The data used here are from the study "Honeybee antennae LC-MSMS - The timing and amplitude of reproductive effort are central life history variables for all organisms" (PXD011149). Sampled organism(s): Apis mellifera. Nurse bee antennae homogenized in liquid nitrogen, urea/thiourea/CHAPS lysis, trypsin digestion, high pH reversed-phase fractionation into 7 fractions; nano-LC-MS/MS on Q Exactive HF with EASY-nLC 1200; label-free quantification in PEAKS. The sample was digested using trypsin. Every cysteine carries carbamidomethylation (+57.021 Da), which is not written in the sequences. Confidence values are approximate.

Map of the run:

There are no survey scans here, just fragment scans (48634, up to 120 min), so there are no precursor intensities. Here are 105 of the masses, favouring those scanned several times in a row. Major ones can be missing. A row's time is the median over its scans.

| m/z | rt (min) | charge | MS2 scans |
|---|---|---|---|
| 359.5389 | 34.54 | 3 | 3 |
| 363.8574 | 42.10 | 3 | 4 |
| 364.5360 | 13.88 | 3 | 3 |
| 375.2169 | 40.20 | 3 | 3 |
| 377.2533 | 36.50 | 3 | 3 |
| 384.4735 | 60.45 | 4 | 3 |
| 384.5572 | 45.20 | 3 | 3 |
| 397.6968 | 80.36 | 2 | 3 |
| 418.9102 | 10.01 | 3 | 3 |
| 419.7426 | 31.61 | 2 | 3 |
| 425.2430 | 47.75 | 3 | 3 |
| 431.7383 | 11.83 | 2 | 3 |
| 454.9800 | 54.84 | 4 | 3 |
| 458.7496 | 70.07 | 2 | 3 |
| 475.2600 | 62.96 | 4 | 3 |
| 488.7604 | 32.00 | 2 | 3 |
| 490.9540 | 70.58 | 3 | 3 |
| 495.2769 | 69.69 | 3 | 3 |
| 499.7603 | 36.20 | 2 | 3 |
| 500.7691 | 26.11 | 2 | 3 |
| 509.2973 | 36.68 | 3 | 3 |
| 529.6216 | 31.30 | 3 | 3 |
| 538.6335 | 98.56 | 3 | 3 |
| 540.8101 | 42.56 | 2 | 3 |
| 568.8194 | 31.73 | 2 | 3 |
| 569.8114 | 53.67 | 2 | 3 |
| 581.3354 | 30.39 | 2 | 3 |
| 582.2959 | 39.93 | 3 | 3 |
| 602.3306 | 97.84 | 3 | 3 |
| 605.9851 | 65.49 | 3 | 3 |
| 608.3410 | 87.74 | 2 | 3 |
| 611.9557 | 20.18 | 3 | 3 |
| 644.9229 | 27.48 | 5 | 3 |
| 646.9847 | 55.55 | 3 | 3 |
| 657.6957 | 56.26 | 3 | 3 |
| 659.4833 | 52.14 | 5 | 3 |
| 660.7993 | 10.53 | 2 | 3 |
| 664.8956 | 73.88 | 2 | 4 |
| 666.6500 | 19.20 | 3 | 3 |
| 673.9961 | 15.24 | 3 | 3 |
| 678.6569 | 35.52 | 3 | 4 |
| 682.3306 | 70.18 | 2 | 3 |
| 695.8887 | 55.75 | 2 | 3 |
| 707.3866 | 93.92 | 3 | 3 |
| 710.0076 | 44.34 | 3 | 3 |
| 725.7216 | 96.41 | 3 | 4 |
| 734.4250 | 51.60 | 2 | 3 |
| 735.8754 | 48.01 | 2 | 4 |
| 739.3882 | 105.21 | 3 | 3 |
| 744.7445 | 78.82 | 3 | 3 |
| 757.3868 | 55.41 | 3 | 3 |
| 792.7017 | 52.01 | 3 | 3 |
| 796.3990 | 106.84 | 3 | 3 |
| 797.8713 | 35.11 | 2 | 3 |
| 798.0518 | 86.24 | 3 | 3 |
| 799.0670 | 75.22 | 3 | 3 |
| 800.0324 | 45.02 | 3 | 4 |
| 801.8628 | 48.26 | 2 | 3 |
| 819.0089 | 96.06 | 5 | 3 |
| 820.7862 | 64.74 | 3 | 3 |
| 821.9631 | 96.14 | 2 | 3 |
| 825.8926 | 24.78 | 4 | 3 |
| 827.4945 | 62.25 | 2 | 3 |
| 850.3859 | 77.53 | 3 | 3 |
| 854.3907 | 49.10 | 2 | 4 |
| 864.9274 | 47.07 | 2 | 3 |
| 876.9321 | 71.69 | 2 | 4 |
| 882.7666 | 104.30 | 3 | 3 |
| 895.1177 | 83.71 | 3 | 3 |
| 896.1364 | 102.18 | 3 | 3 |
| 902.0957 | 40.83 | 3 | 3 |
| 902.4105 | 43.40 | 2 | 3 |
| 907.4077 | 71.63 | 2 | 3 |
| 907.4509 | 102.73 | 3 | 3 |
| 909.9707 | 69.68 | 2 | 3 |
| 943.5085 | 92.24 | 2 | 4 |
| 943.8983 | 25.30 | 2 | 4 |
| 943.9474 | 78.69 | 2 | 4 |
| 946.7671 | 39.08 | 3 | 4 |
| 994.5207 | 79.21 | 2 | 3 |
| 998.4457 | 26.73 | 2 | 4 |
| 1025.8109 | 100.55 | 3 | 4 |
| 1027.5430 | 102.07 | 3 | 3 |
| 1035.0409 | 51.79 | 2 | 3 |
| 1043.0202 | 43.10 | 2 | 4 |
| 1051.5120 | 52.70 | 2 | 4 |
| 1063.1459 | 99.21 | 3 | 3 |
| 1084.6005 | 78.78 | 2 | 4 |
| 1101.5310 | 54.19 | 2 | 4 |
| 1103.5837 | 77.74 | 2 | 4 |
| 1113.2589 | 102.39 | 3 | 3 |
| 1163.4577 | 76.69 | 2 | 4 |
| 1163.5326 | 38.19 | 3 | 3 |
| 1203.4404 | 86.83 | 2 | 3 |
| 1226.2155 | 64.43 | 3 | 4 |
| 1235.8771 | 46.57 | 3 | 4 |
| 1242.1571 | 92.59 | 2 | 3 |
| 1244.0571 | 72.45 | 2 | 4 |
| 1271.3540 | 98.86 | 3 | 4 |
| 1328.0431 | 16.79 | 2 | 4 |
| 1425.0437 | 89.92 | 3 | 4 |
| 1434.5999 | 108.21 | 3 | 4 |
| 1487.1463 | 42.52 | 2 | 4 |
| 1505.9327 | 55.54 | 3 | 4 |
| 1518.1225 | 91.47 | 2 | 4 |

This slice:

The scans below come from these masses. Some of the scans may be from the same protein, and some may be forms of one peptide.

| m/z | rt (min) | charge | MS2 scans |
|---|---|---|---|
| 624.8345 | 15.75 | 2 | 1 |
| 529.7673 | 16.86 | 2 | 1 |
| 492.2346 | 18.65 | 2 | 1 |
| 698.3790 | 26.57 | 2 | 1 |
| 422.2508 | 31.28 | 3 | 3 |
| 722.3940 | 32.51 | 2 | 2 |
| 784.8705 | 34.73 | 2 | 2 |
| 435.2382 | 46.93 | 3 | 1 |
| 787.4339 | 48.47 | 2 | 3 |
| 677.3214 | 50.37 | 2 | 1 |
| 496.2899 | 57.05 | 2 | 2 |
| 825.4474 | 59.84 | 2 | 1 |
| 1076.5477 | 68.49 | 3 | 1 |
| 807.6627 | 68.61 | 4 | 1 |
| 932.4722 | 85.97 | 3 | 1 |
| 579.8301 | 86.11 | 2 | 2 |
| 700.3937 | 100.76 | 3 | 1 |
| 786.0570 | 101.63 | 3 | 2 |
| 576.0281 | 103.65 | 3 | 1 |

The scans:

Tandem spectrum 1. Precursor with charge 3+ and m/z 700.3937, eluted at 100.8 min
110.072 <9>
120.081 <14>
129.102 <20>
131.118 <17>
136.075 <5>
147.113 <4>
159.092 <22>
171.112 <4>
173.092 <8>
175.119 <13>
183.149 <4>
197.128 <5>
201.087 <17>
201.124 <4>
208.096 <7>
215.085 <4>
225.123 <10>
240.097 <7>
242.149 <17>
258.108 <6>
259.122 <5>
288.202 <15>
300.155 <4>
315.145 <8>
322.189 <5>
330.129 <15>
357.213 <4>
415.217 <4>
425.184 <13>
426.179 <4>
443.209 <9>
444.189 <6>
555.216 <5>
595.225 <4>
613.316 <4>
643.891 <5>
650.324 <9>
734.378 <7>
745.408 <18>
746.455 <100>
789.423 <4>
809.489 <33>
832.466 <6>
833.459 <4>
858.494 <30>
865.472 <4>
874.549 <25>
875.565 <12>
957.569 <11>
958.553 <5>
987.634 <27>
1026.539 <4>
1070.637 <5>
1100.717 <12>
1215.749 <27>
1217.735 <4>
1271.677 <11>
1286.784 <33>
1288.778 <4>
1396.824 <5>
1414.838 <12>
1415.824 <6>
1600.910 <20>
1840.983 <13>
Proposed peptide: LQQEWQADLLKPTFLLR (prob. 0.99)
Protein: Uncharacterized protein LOC551541 (551541, A0A7M7TFZ7)
Interpreted peaks: 120.081 is imm. F, 159.092 is imm. W, 175.119 is y1, 225.123 is b2-NH3, 240.097 is internal-QE-H2O, 242.149 is b2, 258.108 is internal-QE, 288.202 is y2, 300.155 is internal-ADL, 315.145 is internal-WQ, 426.179 is internal-QEW-H2O, 444.189 is internal-QEW, 643.891 is y11²⁺, 746.455 is y6, 874.549 is y7, 987.634 is y8, 1100.717 is y9, 1215.749 is y10, 1286.784 is y11, 1396.824 is y12-H2O, 1414.838 is y12, 1600.910 is y13, 1840.983 is y15-NH3

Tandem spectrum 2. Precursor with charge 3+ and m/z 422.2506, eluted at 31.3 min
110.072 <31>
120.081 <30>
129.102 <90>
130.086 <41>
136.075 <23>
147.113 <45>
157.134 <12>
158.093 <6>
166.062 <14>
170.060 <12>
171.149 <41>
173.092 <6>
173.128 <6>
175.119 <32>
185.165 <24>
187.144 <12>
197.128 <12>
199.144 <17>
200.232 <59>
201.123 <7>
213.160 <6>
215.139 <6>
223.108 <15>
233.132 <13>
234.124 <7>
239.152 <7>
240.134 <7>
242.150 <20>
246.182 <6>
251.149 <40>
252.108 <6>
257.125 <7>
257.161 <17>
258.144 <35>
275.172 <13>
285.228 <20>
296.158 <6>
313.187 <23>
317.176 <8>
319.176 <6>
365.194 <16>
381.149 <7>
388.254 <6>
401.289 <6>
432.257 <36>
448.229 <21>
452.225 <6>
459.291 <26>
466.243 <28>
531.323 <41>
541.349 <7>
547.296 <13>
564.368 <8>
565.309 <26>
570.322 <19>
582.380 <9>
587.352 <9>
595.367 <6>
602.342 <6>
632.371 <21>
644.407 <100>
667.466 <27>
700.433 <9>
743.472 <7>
Proposed peptide: IHNTVLQAIQK (prob. 0.99)
Protein: Reticulon-like protein (102656074, A0A7M7LMQ9)
Interpreted peaks: 110.072 is imm. H, 129.102 is y1-H2O, 130.086 is y1-NH3, 147.113 is y1, 251.149 is b2, 257.161 is y2-H2O, 258.144 is y2-NH3, 275.172 is y2, 313.187 is internal-LQA, 365.194 is b3, 388.254 is y3, 448.229 is b4-H2O, 452.225 is internal-HNTV, 459.291 is y4, 466.243 is b4, 547.296 is b5-H2O, 565.309 is b5, 570.322 is y5-NH3, 587.352 is y5, 700.433 is y6

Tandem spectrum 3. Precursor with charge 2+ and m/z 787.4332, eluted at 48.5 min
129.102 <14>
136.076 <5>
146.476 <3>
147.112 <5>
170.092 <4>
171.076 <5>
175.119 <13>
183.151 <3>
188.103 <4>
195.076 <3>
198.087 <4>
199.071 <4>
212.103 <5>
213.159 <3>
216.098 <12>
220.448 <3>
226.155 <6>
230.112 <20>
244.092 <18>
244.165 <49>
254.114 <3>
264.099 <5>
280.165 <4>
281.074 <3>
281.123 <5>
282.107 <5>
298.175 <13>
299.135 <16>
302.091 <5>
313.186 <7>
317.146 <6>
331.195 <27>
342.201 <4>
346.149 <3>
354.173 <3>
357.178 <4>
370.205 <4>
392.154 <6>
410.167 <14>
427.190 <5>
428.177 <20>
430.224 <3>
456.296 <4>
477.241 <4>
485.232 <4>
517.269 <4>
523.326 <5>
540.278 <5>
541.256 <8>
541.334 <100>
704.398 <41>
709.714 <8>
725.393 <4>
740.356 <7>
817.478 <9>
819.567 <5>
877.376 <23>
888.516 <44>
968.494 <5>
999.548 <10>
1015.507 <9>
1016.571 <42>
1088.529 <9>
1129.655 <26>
Proposed peptide: QSTQLQALYPLSPK (prob. 0.99)
Protein: Uncharacterized protein LOC551541 (551541, A0A7M7TFZ7)
Interpreted peaks: 129.102 is y1-H2O, 136.076 is imm. Y, 147.112 is y1, 188.103 is a2, 198.087 is b2-H2O, 199.071 is b2-NH3, 212.103 is internal-TQ-H2O, 216.098 is b2, 226.155 is y2-H2O, 230.112 is internal-TQ, 244.165 is y2, 280.165 is internal-PLS-H2O, 298.175 is internal-PLS, 299.135 is b3-H2O, 313.186 is y3-H2O, 317.146 is b3, 331.195 is y3, 370.205 is internal-QLQ, 427.190 is b4-H2O, 428.177 is b4-NH3, 523.326 is y5-H2O, 540.278 is b5-H2O, 541.256 is b5-NH3, 541.334 is y5, 704.398 is y6, 740.356 is b7-NH3, 817.478 is y7, 888.516 is y8, 999.548 is y9-NH3, 1015.507 is b9-H2O, 1016.571 is y9, 1129.655 is y10

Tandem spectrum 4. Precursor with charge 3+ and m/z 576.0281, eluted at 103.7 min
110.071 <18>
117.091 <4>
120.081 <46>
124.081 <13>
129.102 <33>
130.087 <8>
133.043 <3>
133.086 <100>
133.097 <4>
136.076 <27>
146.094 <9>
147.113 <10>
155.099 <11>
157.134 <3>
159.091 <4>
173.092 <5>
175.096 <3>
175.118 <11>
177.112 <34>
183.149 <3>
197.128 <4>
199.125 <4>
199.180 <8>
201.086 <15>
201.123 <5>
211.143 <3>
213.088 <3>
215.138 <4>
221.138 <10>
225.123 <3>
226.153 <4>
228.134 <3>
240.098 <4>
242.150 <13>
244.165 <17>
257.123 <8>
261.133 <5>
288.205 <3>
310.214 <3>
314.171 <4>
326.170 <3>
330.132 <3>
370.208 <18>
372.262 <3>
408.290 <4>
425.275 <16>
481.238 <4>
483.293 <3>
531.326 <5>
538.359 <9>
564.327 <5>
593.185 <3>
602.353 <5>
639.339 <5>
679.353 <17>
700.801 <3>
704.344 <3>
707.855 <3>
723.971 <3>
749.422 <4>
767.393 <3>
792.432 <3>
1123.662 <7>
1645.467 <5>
Proposed peptide: no peptide assigned

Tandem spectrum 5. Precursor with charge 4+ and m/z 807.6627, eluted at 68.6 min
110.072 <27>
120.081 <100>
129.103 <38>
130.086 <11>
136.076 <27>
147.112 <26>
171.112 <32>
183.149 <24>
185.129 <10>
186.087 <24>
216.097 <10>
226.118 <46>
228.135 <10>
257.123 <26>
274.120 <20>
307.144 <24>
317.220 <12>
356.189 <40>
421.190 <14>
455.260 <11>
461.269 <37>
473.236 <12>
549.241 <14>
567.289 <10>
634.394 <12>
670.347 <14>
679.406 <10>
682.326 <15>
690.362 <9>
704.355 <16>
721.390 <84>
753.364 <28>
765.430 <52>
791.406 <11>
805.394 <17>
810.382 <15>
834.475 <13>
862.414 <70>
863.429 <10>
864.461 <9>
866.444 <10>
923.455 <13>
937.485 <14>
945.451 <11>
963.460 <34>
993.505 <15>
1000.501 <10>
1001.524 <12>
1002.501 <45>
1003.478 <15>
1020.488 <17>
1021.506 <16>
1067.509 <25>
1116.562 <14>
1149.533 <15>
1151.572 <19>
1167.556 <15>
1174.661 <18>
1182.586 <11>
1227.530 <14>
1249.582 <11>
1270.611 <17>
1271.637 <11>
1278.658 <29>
Proposed peptide: VAGQVSQPLTTAQFHPDGLIFGTGTQDSQVK (prob. 0.90)
Protein: Pre-mRNA-processing factor 19 (408750, A0A7M7R4T2)
Interpreted peaks: 110.072 is imm. H, 120.081 is imm. F, 129.103 is y1-H2O, 130.086 is y1-NH3, 147.112 is y1, 171.112 is b2, 186.087 is internal-GQ, 216.097 is internal-SQ, 226.118 is internal-QP, 228.135 is b3, 257.123 is internal-AGQ, 356.189 is b4, 455.260 is b5, 461.269 is y4, 473.236 is y9-H2O²⁺, 670.347 is b7, 704.355 is y6, 805.394 is y7, 862.414 is y8, 945.451 is y9-H2O, 963.460 is y9, 1002.501 is y10-H2O, 1003.478 is y10-NH3, 1020.488 is y10, 1149.533 is y11-H2O, 1167.556 is y11, 1270.611 is y24-H2O²⁺

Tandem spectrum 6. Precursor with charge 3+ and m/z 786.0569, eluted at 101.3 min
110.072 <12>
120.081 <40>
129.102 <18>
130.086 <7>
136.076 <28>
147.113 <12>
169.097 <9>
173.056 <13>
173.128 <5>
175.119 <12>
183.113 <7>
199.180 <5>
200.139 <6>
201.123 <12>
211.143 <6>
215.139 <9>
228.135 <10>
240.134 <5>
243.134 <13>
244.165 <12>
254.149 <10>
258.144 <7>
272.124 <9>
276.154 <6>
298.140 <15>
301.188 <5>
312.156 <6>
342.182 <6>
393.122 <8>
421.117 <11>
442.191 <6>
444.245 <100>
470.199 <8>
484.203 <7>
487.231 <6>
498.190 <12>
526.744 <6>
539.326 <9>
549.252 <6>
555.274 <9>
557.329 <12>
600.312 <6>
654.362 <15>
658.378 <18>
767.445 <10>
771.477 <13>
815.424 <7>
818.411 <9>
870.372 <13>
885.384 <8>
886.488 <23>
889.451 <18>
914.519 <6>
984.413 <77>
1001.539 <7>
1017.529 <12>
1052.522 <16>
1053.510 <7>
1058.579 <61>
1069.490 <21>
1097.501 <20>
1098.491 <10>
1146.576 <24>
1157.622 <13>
Proposed peptide: TSDGHPFQNILEMDLTLPAEK (prob. 0.99)
Protein: Reticulon-like protein (102656074, A0A7M7LMQ9)
Interpreted peaks: 110.072 is imm. H, 120.081 is imm. F, 129.102 is y1-H2O, 130.086 is y1-NH3, 147.113 is y1, 169.097 is internal-PA, 173.056 is internal-DG, 200.139 is internal-NI-CO, 211.143 is internal-LP, 215.139 is internal-LT, 228.135 is internal-NI, 243.134 is internal-LE, 258.144 is y2-H2O, 276.154 is y2, 298.140 is internal-PAE, 444.245 is y4, 470.199 is a5, 484.203 is b9-NH3²⁺, 487.231 is internal-PFQN, 498.190 is b5, 539.326 is y5-H2O, 549.252 is b10²⁺, 557.329 is y5, 600.312 is internal-PFQNI, 658.378 is y6, 870.372 is b8, 886.488 is y8, 984.413 is b9, 1017.529 is y9, 1097.501 is b10, 1146.576 is y10

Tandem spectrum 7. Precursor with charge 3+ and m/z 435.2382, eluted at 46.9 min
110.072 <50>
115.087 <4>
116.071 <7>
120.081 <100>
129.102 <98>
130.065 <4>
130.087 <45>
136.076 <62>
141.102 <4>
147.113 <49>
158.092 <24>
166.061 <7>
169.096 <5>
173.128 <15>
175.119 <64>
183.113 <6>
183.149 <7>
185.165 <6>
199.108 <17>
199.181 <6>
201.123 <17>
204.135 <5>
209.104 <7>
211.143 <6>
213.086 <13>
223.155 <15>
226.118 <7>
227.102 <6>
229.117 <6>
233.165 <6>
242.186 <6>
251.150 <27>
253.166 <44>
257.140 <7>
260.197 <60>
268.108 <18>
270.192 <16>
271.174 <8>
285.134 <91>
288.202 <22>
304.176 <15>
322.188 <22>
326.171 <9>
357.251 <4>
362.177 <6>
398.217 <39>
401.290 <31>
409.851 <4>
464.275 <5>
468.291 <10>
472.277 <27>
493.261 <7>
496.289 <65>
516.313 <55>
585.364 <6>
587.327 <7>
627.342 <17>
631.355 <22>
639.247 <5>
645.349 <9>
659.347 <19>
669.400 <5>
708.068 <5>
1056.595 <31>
Proposed peptide: LRPEYEDILR (prob. 0.99)
Protein: Flocculation protein FLO11 isoform X1 (LOC726457, A0A7M7LQR5)
Interpreted peaks: 136.076 is imm. Y, 158.092 is y1-NH3, 175.119 is y1, 253.166 is b2-NH3, 270.192 is b2, 271.174 is y2-NH3, 288.202 is y2, 401.290 is y3, 468.291 is a4, 496.289 is b4, 516.313 is y4, 627.342 is y5-H2O, 631.355 is a5, 645.349 is y5, 659.347 is b5

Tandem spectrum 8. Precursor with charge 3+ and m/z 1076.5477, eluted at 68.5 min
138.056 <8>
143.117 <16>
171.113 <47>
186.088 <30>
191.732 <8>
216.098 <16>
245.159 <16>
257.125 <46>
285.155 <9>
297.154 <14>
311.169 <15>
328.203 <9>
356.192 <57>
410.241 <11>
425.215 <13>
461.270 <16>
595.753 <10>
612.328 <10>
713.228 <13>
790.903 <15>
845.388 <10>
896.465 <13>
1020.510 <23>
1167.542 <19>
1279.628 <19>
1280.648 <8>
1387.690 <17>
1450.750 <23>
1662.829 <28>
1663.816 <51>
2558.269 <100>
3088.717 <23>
Same neutral mass as scan 5, in a different charge state and at about the same time. The peaks in common include scan 5's b2, b4, y4, y10 and y11.
Proposed peptide: VAGQVSQPLTTAQFHPDGLIFGTGTQDSQVK (prob. 0.90)
Protein: Pre-mRNA-processing factor 19 (408750, A0A7M7R4T2)
Interpreted peaks: 143.117 is a2, 171.113 is b2, 186.088 is internal-GQ, 216.098 is internal-SQ, 257.125 is internal-AGQ, 285.155 is internal-GQV, 356.192 is b4, 461.270 is y4, 845.388 is y8-NH3, 1020.510 is y10, 1167.542 is y11, 1279.628 is y24²⁺, 1280.648 is y12, 1450.750 is y14, 1662.829 is b16, 2558.269 is y24

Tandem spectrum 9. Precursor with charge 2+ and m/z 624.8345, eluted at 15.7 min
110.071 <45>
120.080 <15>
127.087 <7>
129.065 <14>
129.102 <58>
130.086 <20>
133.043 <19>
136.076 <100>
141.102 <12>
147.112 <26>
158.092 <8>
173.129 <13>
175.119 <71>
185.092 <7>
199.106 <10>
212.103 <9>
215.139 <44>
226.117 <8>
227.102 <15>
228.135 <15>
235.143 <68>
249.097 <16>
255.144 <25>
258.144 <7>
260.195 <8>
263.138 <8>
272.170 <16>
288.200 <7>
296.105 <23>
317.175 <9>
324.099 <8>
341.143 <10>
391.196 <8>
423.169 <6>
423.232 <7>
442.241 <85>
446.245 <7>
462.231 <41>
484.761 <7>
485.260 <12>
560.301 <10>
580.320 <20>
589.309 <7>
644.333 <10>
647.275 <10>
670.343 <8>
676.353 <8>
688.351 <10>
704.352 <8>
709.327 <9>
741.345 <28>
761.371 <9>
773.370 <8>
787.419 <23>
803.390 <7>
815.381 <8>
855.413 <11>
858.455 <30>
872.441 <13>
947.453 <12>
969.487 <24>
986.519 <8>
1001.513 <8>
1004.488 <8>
Proposed peptide: YVQAVQNGELK (prob. 0.99)
Protein: COP9 signalosome complex subunit 6 (410195, A0A7M7GUY5)
Interpreted peaks: 129.102 is y1-H2O, 130.086 is y1-NH3, 136.076 is imm. Y, 147.112 is y1, 235.143 is a2, 260.195 is y2, 263.138 is b2, 391.196 is b3, 462.231 is b4, 484.761 is y9-H2O²⁺, 485.260 is y9-NH3²⁺, 560.301 is y5, 670.343 is y6-H2O, 688.351 is y6, 787.419 is y7, 803.390 is b7, 858.455 is y8, 969.487 is y9-NH3, 986.519 is y9

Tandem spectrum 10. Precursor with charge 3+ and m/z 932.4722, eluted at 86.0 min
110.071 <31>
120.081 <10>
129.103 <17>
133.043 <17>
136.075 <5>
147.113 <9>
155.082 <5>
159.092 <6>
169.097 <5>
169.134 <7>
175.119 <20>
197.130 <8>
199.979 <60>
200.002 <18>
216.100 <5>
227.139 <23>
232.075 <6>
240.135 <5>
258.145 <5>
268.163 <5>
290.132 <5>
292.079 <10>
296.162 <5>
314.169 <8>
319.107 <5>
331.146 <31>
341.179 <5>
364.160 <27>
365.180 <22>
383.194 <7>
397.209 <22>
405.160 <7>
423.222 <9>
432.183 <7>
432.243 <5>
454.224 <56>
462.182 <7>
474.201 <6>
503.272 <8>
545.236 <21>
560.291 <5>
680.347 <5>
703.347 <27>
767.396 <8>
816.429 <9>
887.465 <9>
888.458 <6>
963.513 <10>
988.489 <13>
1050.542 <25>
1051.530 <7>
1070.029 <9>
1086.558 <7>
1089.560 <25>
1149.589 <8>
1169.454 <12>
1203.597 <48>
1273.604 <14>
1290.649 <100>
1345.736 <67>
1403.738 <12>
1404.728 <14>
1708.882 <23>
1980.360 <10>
Proposed peptide: [+42.0106]-ALSCAISNEVPEHPVVSPVSGSIFEK (prob. 0.90)
Protein: Pre-mRNA-processing factor 19 (408750, A0A7M7R4T2)
Interpreted peaks: 110.071 is imm. H, 120.081 is imm. F, 129.103 is y1-H2O, 133.043 is imm. C(cam), 147.113 is y1, 227.139 is b2, 258.145 is y2-H2O, 296.162 is b3-H2O, 314.169 is b3, 319.107 is internal-SCA, 341.179 is internal-PVSG, 364.160 is internal-PEH, 423.222 is y3, 474.201 is b4, 545.236 is b5, 767.396 is y7, 963.513 is y9, 1050.542 is y10, 1345.736 is y13, 1708.882 is y16
Likely co-fragmented peptide: AVCMLSNTTAIAEAWAR, 2+, precursor 932.95. Ions: 175.119 is y1, 462.182 is b4, 503.272 is y4, 703.347 is y6, 816.429 is y7, 887.465 is y8, 1089.560 is y10, 1290.649 is y12

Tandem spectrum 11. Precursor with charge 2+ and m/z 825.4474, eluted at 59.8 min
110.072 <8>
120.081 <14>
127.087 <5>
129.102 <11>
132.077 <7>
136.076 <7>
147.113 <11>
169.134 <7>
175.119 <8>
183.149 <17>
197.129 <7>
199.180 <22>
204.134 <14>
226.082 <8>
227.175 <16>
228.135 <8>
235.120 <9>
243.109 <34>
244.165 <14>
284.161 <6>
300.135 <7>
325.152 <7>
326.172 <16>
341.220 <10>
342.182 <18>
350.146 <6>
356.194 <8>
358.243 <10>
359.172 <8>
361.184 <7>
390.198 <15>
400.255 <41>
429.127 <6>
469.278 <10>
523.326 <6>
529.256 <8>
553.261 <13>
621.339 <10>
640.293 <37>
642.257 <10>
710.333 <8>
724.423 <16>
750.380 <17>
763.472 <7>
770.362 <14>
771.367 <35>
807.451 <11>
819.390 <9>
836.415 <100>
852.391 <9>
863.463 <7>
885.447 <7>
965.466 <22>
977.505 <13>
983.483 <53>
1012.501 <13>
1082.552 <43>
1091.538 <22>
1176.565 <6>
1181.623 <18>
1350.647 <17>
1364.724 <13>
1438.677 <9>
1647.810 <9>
Proposed peptide: LLNQVVFPVSYNEK (prob. 0.99)
Protein: N-terminal methionine N(alpha)-acetyltransferase NatE (LOC724486, A0A7M7LKD2)
Interpreted peaks: 120.081 is imm. F, 129.102 is y1-H2O, 136.076 is imm. Y, 147.113 is y1, 169.134 is internal-PV-CO, 197.129 is internal-PV, 199.180 is a2, 227.175 is b2, 228.135 is internal-LN, 243.109 is internal-NQ, 284.161 is internal-PVS, 341.220 is b3, 356.194 is internal-LNQ, 390.198 is y3, 469.278 is b4, 553.261 is y4, 640.293 is y5, 819.390 is y7-NH3, 836.415 is y7, 965.466 is y8-H2O, 983.483 is y8, 1082.552 is y9, 1181.623 is y10
Likely co-fragmented peptide: ESDDLNNIEFLGER, 2+, precursor 825.88. Ions: 175.119 is y1, 361.184 is y3, 621.339 is y5, 750.380 is y6, 863.463 is y7, 977.505 is y8

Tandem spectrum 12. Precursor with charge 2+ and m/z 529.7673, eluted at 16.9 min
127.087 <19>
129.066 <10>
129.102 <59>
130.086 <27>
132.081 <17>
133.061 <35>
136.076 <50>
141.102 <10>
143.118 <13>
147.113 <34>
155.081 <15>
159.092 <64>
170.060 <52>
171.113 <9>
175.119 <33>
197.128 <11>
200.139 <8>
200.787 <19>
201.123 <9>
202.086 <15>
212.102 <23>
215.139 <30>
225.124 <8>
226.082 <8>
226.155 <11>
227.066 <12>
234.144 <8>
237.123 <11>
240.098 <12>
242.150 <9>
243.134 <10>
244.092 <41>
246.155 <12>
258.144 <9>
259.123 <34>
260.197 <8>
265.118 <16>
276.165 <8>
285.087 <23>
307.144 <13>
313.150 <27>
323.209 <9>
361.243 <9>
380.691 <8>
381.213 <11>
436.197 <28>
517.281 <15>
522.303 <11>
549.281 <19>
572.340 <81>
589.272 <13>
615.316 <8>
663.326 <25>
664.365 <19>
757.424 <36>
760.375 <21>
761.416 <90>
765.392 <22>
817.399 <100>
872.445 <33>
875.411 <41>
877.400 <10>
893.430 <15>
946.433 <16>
Proposed peptide: WDGQPNTLK (prob. 0.99)
Protein: m7GpppX diphosphatase (LOC552284, A0A7M7RAQ0)
Interpreted peaks: 129.102 is y1-H2O, 130.086 is y1-NH3, 147.113 is y1, 159.092 is imm. W, 260.197 is y2, 361.243 is y3, 572.340 is y5, 757.424 is y7, 872.445 is y8

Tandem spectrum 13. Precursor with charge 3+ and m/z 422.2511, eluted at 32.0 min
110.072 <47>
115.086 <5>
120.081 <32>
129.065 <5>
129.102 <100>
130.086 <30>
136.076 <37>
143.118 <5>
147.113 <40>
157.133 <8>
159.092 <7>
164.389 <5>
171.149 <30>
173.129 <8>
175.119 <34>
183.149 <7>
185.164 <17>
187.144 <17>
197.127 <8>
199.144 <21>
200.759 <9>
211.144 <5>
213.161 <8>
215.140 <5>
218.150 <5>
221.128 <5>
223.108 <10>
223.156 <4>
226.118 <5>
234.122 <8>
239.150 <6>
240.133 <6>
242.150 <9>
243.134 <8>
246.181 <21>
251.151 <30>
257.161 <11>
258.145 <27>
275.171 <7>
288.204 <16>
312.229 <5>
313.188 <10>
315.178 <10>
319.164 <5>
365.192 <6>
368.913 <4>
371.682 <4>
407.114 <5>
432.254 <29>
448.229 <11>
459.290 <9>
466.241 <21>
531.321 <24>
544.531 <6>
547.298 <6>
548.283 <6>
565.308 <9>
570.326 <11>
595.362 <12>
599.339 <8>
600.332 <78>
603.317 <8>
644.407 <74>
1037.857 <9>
The same precursor as scan 2. Shared peaks include scan 2's b2, b3, b4, b5, y1, y2 and y4.
Proposed peptide: IHNTVLQAIQK (prob. 0.99)
Protein: Reticulon-like protein (102656074, A0A7M7LMQ9)
Interpreted peaks: 110.072 is imm. H, 129.102 is y1-H2O, 130.086 is y1-NH3, 147.113 is y1, 223.156 is a2, 251.151 is b2, 257.161 is y2-H2O, 258.145 is y2-NH3, 275.171 is y2, 313.188 is internal-LQA, 365.192 is b3, 448.229 is b4-H2O, 459.290 is y4, 466.241 is b4, 547.298 is b5-H2O, 548.283 is b5-NH3, 565.308 is b5, 570.326 is y5-NH3

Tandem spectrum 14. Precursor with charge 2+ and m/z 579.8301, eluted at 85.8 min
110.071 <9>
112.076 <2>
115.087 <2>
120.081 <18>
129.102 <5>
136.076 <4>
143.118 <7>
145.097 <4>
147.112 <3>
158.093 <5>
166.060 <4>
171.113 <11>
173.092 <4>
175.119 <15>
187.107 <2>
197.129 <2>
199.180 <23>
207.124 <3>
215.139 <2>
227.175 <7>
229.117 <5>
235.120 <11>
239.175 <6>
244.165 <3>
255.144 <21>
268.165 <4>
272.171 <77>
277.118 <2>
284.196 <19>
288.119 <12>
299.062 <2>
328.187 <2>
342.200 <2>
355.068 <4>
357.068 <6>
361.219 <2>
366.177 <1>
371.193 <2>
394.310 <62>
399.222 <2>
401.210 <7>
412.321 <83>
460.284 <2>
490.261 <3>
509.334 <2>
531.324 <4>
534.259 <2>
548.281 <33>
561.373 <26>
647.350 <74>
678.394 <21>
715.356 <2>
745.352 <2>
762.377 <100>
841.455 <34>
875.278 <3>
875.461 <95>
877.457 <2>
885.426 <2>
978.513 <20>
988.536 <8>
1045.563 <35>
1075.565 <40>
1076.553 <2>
Proposed peptide: LGILDVFEPR (prob. 0.99)
Protein: Flocculation protein FLO11 isoform X1 (LOC726457, A0A7M7LQR5)
Interpreted peaks: 120.081 is imm. F, 143.118 is a2, 158.093 is y1-NH3, 171.113 is b2, 175.119 is y1, 199.180 is internal-IL-CO, 227.175 is internal-IL, 229.117 is internal-LD, 255.144 is y2-NH3, 272.171 is y2, 277.118 is internal-FE, 284.196 is b3, 328.187 is internal-LDV, 342.200 is internal-ILD, 399.222 is internal-GILD, 401.210 is y3, 548.281 is y4, 647.350 is y5, 745.352 is y6-NH3, 762.377 is y6, 875.461 is y7, 988.536 is y8, 1045.563 is y9

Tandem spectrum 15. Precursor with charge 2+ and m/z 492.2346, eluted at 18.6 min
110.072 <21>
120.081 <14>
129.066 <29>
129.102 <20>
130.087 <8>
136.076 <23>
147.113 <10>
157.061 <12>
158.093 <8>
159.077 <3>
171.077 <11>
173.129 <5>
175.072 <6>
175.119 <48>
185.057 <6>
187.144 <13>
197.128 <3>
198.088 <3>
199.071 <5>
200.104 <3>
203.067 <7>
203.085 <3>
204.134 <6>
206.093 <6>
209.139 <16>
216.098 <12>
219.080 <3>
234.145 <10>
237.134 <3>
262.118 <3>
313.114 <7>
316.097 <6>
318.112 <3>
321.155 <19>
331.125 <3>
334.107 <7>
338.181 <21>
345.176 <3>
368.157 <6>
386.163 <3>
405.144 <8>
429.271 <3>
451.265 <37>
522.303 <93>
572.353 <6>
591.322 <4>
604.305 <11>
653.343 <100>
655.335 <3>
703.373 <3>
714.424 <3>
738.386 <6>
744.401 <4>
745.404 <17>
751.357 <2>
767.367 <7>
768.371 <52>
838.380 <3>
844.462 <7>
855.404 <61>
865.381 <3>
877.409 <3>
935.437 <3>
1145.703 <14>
Proposed peptide: GASDMAIYR (prob. 0.99)
Protein: Uncharacterized protein LOC551541 (551541, A0A7M7TFZ7)
Interpreted peaks: 129.066 is b2, 136.076 is imm. Y, 158.093 is y1-NH3, 159.077 is internal-AS, 175.072 is internal-SD-CO, 175.119 is y1, 185.057 is internal-SD-H2O, 198.088 is b3-H2O, 203.067 is internal-SD, 203.085 is internal-MA, 216.098 is b3, 313.114 is b4-H2O, 316.097 is internal-SDM-H2O, 318.112 is internal-DMA, 321.155 is y2-NH3, 331.125 is b4, 334.107 is internal-SDM, 338.181 is y2, 405.144 is internal-ASDM, 451.265 is y3, 522.303 is y4, 653.343 is y5, 768.371 is y6, 838.380 is y7-NH3, 855.404 is y7

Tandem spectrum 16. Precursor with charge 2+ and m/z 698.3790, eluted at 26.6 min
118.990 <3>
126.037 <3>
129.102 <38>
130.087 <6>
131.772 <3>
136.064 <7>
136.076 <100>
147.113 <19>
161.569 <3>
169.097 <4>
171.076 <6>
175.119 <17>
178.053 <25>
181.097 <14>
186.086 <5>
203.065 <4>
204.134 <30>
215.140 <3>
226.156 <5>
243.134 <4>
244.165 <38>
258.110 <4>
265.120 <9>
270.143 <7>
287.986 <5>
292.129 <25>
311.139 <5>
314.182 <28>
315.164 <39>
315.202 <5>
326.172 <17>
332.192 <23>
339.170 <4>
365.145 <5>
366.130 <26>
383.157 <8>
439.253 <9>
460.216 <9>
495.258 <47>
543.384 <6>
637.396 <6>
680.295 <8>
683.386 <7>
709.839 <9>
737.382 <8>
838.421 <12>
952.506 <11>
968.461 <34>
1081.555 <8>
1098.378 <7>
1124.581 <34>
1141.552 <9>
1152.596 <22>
Proposed peptide: REPVEEVEIAPK (prob. 0.90)
Protein: Reticulon-like protein (102656074, A0A7M7LMQ9)
Interpreted peaks: 129.102 is y1-H2O, 130.087 is y1-NH3, 147.113 is y1, 226.156 is y2-H2O, 244.165 is y2, 315.202 is y3, 968.461 is b8, 1081.555 is b9, 1152.596 is b10

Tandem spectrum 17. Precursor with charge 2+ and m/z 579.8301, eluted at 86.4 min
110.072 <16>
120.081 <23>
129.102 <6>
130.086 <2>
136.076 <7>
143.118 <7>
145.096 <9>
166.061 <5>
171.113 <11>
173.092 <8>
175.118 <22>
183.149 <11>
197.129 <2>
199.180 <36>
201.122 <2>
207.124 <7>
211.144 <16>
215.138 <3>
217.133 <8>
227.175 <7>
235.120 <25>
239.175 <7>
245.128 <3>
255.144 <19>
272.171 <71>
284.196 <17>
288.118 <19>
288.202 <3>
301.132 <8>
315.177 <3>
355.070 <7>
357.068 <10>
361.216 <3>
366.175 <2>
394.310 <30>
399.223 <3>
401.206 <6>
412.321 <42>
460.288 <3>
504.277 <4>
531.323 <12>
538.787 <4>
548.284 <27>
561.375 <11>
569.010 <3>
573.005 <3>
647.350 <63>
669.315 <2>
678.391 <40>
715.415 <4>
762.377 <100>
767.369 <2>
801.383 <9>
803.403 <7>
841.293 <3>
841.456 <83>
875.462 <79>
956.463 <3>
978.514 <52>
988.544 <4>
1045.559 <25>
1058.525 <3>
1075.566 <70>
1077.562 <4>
Same precursor as scan 14. Recurring here: that scan's y1, y2, y4, y5, y6, y7, y8 and y9.
Proposed peptide: LGILDVFEPR (prob. 0.99)
Protein: Flocculation protein FLO11 isoform X1 (LOC726457, A0A7M7LQR5)
Interpreted peaks: 120.081 is imm. F, 143.118 is a2, 171.113 is b2, 175.118 is y1, 255.144 is y2-NH3, 272.171 is y2, 284.196 is b3, 315.177 is y5-H2O²⁺, 399.223 is internal-GILD, 548.284 is y4, 647.350 is y5, 762.377 is y6, 875.462 is y7, 988.544 is y8, 1045.559 is y9
Likely co-fragmented peptide: ILTADFPHYFAVVSR, 3+, precursor 579.31. Ions: 227.175 is b2, 361.216 is y3, 460.288 is y4, 531.323 is y5, 678.391 is y6, 841.456 is y7, 978.514 is y8, 1058.525 is b9, 1075.566 is y9

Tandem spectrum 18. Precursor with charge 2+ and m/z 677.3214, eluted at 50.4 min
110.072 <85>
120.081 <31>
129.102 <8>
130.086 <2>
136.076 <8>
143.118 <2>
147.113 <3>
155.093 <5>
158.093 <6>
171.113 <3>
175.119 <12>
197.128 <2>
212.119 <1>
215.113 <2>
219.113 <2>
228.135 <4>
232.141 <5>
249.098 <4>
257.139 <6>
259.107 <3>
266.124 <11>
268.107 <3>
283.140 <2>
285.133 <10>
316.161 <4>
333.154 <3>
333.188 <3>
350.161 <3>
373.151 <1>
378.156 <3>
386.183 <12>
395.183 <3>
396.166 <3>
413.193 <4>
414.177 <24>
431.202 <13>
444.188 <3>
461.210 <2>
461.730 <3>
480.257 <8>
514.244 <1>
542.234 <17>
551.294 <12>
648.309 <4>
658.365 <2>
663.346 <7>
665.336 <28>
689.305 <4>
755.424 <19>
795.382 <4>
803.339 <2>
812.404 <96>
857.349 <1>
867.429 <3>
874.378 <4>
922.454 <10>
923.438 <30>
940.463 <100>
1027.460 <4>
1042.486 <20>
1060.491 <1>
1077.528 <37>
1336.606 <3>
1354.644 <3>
Proposed peptide: [+42.0106]-SFHQFNAFTGR (prob. 0.99)
Protein: Uncharacterized protein LOC551541 (551541, A0A7M7TFZ7)
Interpreted peaks: 110.072 is imm. H, 120.081 is imm. F, 158.093 is y1-NH3, 175.119 is y1, 215.113 is y2-NH3, 219.113 is internal-AF, 232.141 is y2, 257.139 is internal-FH-CO, 259.107 is b2-H2O, 266.124 is internal-HQ, 285.133 is internal-FH, 316.161 is y3-NH3, 333.154 is internal-FNA, 333.188 is y3, 386.183 is a3, 396.166 is b3-H2O, 413.193 is internal-FHQ, 414.177 is b3, 461.210 is internal-QFNA, 461.730 is y8-H2O²⁺, 480.257 is y4, 514.244 is a4, 542.234 is b4, 551.294 is y5, 648.309 is y6-NH3, 665.336 is y6, 689.305 is b5, 795.382 is y7-NH3, 803.339 is b6, 812.404 is y7, 874.378 is b7, 922.454 is y8-H2O, 923.438 is y8-NH3, 940.463 is y8, 1060.491 is y9-NH3, 1077.528 is y9

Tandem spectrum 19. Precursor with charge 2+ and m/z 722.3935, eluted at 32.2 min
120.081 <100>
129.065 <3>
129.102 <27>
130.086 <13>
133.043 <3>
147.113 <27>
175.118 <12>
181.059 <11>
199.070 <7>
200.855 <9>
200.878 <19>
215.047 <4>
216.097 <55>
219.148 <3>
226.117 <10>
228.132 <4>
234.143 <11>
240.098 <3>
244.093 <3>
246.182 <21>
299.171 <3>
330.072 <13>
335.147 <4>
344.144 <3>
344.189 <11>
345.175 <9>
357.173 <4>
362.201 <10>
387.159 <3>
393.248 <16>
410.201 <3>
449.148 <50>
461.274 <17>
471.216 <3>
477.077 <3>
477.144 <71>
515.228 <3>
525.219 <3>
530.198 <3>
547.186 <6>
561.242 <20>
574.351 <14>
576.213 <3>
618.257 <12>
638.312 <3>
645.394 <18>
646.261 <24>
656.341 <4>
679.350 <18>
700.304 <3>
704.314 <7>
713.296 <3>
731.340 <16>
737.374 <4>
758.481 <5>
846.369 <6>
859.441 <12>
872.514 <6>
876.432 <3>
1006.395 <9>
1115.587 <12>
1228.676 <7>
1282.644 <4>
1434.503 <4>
Proposed peptide: SQIDQNLALVQSK (prob. 0.99)
Protein: Reticulon-like protein (102656074, A0A7M7LMQ9)
Interpreted peaks: 129.102 is y1-H2O, 130.086 is y1-NH3, 147.113 is y1, 199.070 is b2-NH3, 216.097 is b2, 234.143 is y2, 299.171 is internal-NLA, 344.189 is y3-H2O, 345.175 is y3-NH3, 357.173 is internal-QID, 362.201 is y3, 461.274 is y4, 471.216 is internal-IDQN, 574.351 is y5, 645.394 is y6, 758.481 is y7, 872.514 is y8, 1115.587 is y10, 1228.676 is y11

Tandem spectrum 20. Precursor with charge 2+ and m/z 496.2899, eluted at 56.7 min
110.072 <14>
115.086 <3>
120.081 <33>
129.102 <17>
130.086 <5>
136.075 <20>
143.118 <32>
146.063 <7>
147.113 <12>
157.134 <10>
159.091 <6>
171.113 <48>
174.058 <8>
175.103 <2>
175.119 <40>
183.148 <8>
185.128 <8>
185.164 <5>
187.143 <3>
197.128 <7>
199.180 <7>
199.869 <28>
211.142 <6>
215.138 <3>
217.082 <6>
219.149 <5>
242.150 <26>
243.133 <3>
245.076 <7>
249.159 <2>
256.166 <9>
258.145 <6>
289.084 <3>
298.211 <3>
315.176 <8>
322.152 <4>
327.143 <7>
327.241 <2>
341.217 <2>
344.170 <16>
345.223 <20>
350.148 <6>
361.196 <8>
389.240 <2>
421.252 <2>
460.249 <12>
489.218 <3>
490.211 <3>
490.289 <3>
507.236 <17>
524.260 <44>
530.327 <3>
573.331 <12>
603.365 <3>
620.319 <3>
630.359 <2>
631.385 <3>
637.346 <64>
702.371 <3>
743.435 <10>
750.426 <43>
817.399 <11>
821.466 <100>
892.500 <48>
Proposed peptide: VAALIYWR (prob. 0.99)
Protein: Reticulon-like protein (102656074, A0A7M7LMQ9)
Interpreted peaks: 136.075 is imm. Y, 143.118 is a2, 157.134 is internal-AL-CO, 159.091 is imm. W, 171.113 is b2, 175.119 is y1, 185.128 is internal-AL, 242.150 is b3, 256.166 is internal-AAL, 298.211 is internal-ALI, 322.152 is internal-YW-CO, 344.170 is y2-NH3, 350.148 is internal-YW, 361.196 is y2, 507.236 is y3-NH3, 524.260 is y3, 620.319 is y4-NH3, 631.385 is b6, 637.346 is y4, 750.426 is y5, 821.466 is y6, 892.500 is y7

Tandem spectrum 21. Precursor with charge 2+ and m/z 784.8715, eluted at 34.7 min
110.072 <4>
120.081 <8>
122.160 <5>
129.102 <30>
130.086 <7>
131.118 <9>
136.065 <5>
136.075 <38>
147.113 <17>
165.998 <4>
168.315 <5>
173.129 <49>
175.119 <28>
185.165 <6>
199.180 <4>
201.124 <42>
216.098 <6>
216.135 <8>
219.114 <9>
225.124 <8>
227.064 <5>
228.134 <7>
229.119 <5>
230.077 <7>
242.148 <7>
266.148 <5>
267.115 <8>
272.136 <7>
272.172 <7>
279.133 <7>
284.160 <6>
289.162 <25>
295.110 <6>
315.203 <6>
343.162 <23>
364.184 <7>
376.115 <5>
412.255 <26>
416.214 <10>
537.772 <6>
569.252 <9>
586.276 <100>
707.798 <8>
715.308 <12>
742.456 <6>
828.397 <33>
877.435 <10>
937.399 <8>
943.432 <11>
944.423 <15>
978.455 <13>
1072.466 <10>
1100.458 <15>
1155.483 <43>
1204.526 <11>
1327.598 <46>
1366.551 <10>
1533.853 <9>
Proposed peptide: LQGGIYQEEFDNR (prob. 0.90)
Protein: Splicing factor, arginine/serine-rich 15 (LOC409283, A0A7M7MGS9)
Interpreted peaks: 120.081 is imm. F, 136.075 is imm. Y, 175.119 is y1, 225.124 is b2-NH3, 228.134 is internal-GGI, 242.148 is b2, 272.136 is y2-NH3, 289.162 is y2, 937.399 is y7, 1100.458 is y8, 1327.598 is y11

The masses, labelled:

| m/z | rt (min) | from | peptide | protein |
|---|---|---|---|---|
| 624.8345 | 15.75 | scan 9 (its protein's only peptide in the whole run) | YVQAVQNGELK | COP9 signalosome complex subunit 6 (A0A7M7GUY5) (rests on one peptide) |
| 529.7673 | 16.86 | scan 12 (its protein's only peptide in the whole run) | WDGQPNTLK | m7GpppX diphosphatase (A0A7M7RAQ0) (rests on one peptide) |
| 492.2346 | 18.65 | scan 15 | GASDMAIYR | Uncharacterized protein LOC551541 (A0A7M7TFZ7) |
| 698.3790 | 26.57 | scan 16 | REPVEEVEIAPK | Reticulon-like protein (A0A7M7LMQ9) |
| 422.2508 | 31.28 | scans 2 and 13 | IHNTVLQAIQK | Reticulon-like protein (A0A7M7LMQ9) |
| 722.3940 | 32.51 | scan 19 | SQIDQNLALVQSK | Reticulon-like protein (A0A7M7LMQ9) |
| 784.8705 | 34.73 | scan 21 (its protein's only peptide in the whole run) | LQGGIYQEEFDNR | Splicing factor, arginine/serine-rich 15 (A0A7M7MGS9) (rests on one peptide) |
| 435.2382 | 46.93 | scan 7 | LRPEYEDILR | Flocculation protein FLO11 isoform X1 (A0A7M7LQR5) |
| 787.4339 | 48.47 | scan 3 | QSTQLQALYPLSPK | Uncharacterized protein LOC551541 (A0A7M7TFZ7) |
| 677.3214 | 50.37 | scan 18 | [+42.0106]-SFHQFNAFTGR | Uncharacterized protein LOC551541 (A0A7M7TFZ7) |
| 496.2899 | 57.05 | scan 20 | VAALIYWR | Reticulon-like protein (A0A7M7LMQ9) |
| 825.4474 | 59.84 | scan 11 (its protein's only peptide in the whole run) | LLNQVVFPVSYNEK | N-terminal methionine N(alpha)-acetyltransferase NatE (A0A7M7LKD2) (rests on one peptide) |
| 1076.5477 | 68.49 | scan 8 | VAGQVSQPLTTAQFHPDGLIFGTGTQDSQVK | Pre-mRNA-processing factor 19 (A0A7M7R4T2) |
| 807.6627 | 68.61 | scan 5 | VAGQVSQPLTTAQFHPDGLIFGTGTQDSQVK | Pre-mRNA-processing factor 19 (A0A7M7R4T2) |
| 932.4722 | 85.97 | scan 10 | [+42.0106]-ALSCAISNEVPEHPVVSPVSGSIFEK | Pre-mRNA-processing factor 19 (A0A7M7R4T2) |
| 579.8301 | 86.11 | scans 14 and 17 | LGILDVFEPR | Flocculation protein FLO11 isoform X1 (A0A7M7LQR5) |
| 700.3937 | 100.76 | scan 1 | LQQEWQADLLKPTFLLR | Uncharacterized protein LOC551541 (A0A7M7TFZ7) |
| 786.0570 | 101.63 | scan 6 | TSDGHPFQNILEMDLTLPAEK | Reticulon-like protein (A0A7M7LMQ9) |
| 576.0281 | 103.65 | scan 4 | unassigned | - |

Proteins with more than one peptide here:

- Scans 1, 3, 15 and 18: 4 peptides of Uncharacterized protein LOC551541 (551541, A0A7M7TFZ7). These scans cover residues 2-12, 15-28 and 68-93 of its 118 residues.
- Scans 2, 6, 13, 16, 19 and 20: 5 peptides of Reticulon-like protein (102656074, A0A7M7LMQ9). These scans cover residues 223-234, 255-262, 306-337 and 410-422 of its 445 residues.
- Scans 5, 8 and 10: 2 peptides of Pre-mRNA-processing factor 19 (408750, A0A7M7R4T2). These scans cover residues 2-27 and 344-374 of its 504 residues.
- Scans 7, 14 and 17: 2 peptides of Flocculation protein FLO11 isoform X1 (LOC726457, A0A7M7LQR5). These scans cover residues 134-143 and 686-695 of its 805 residues.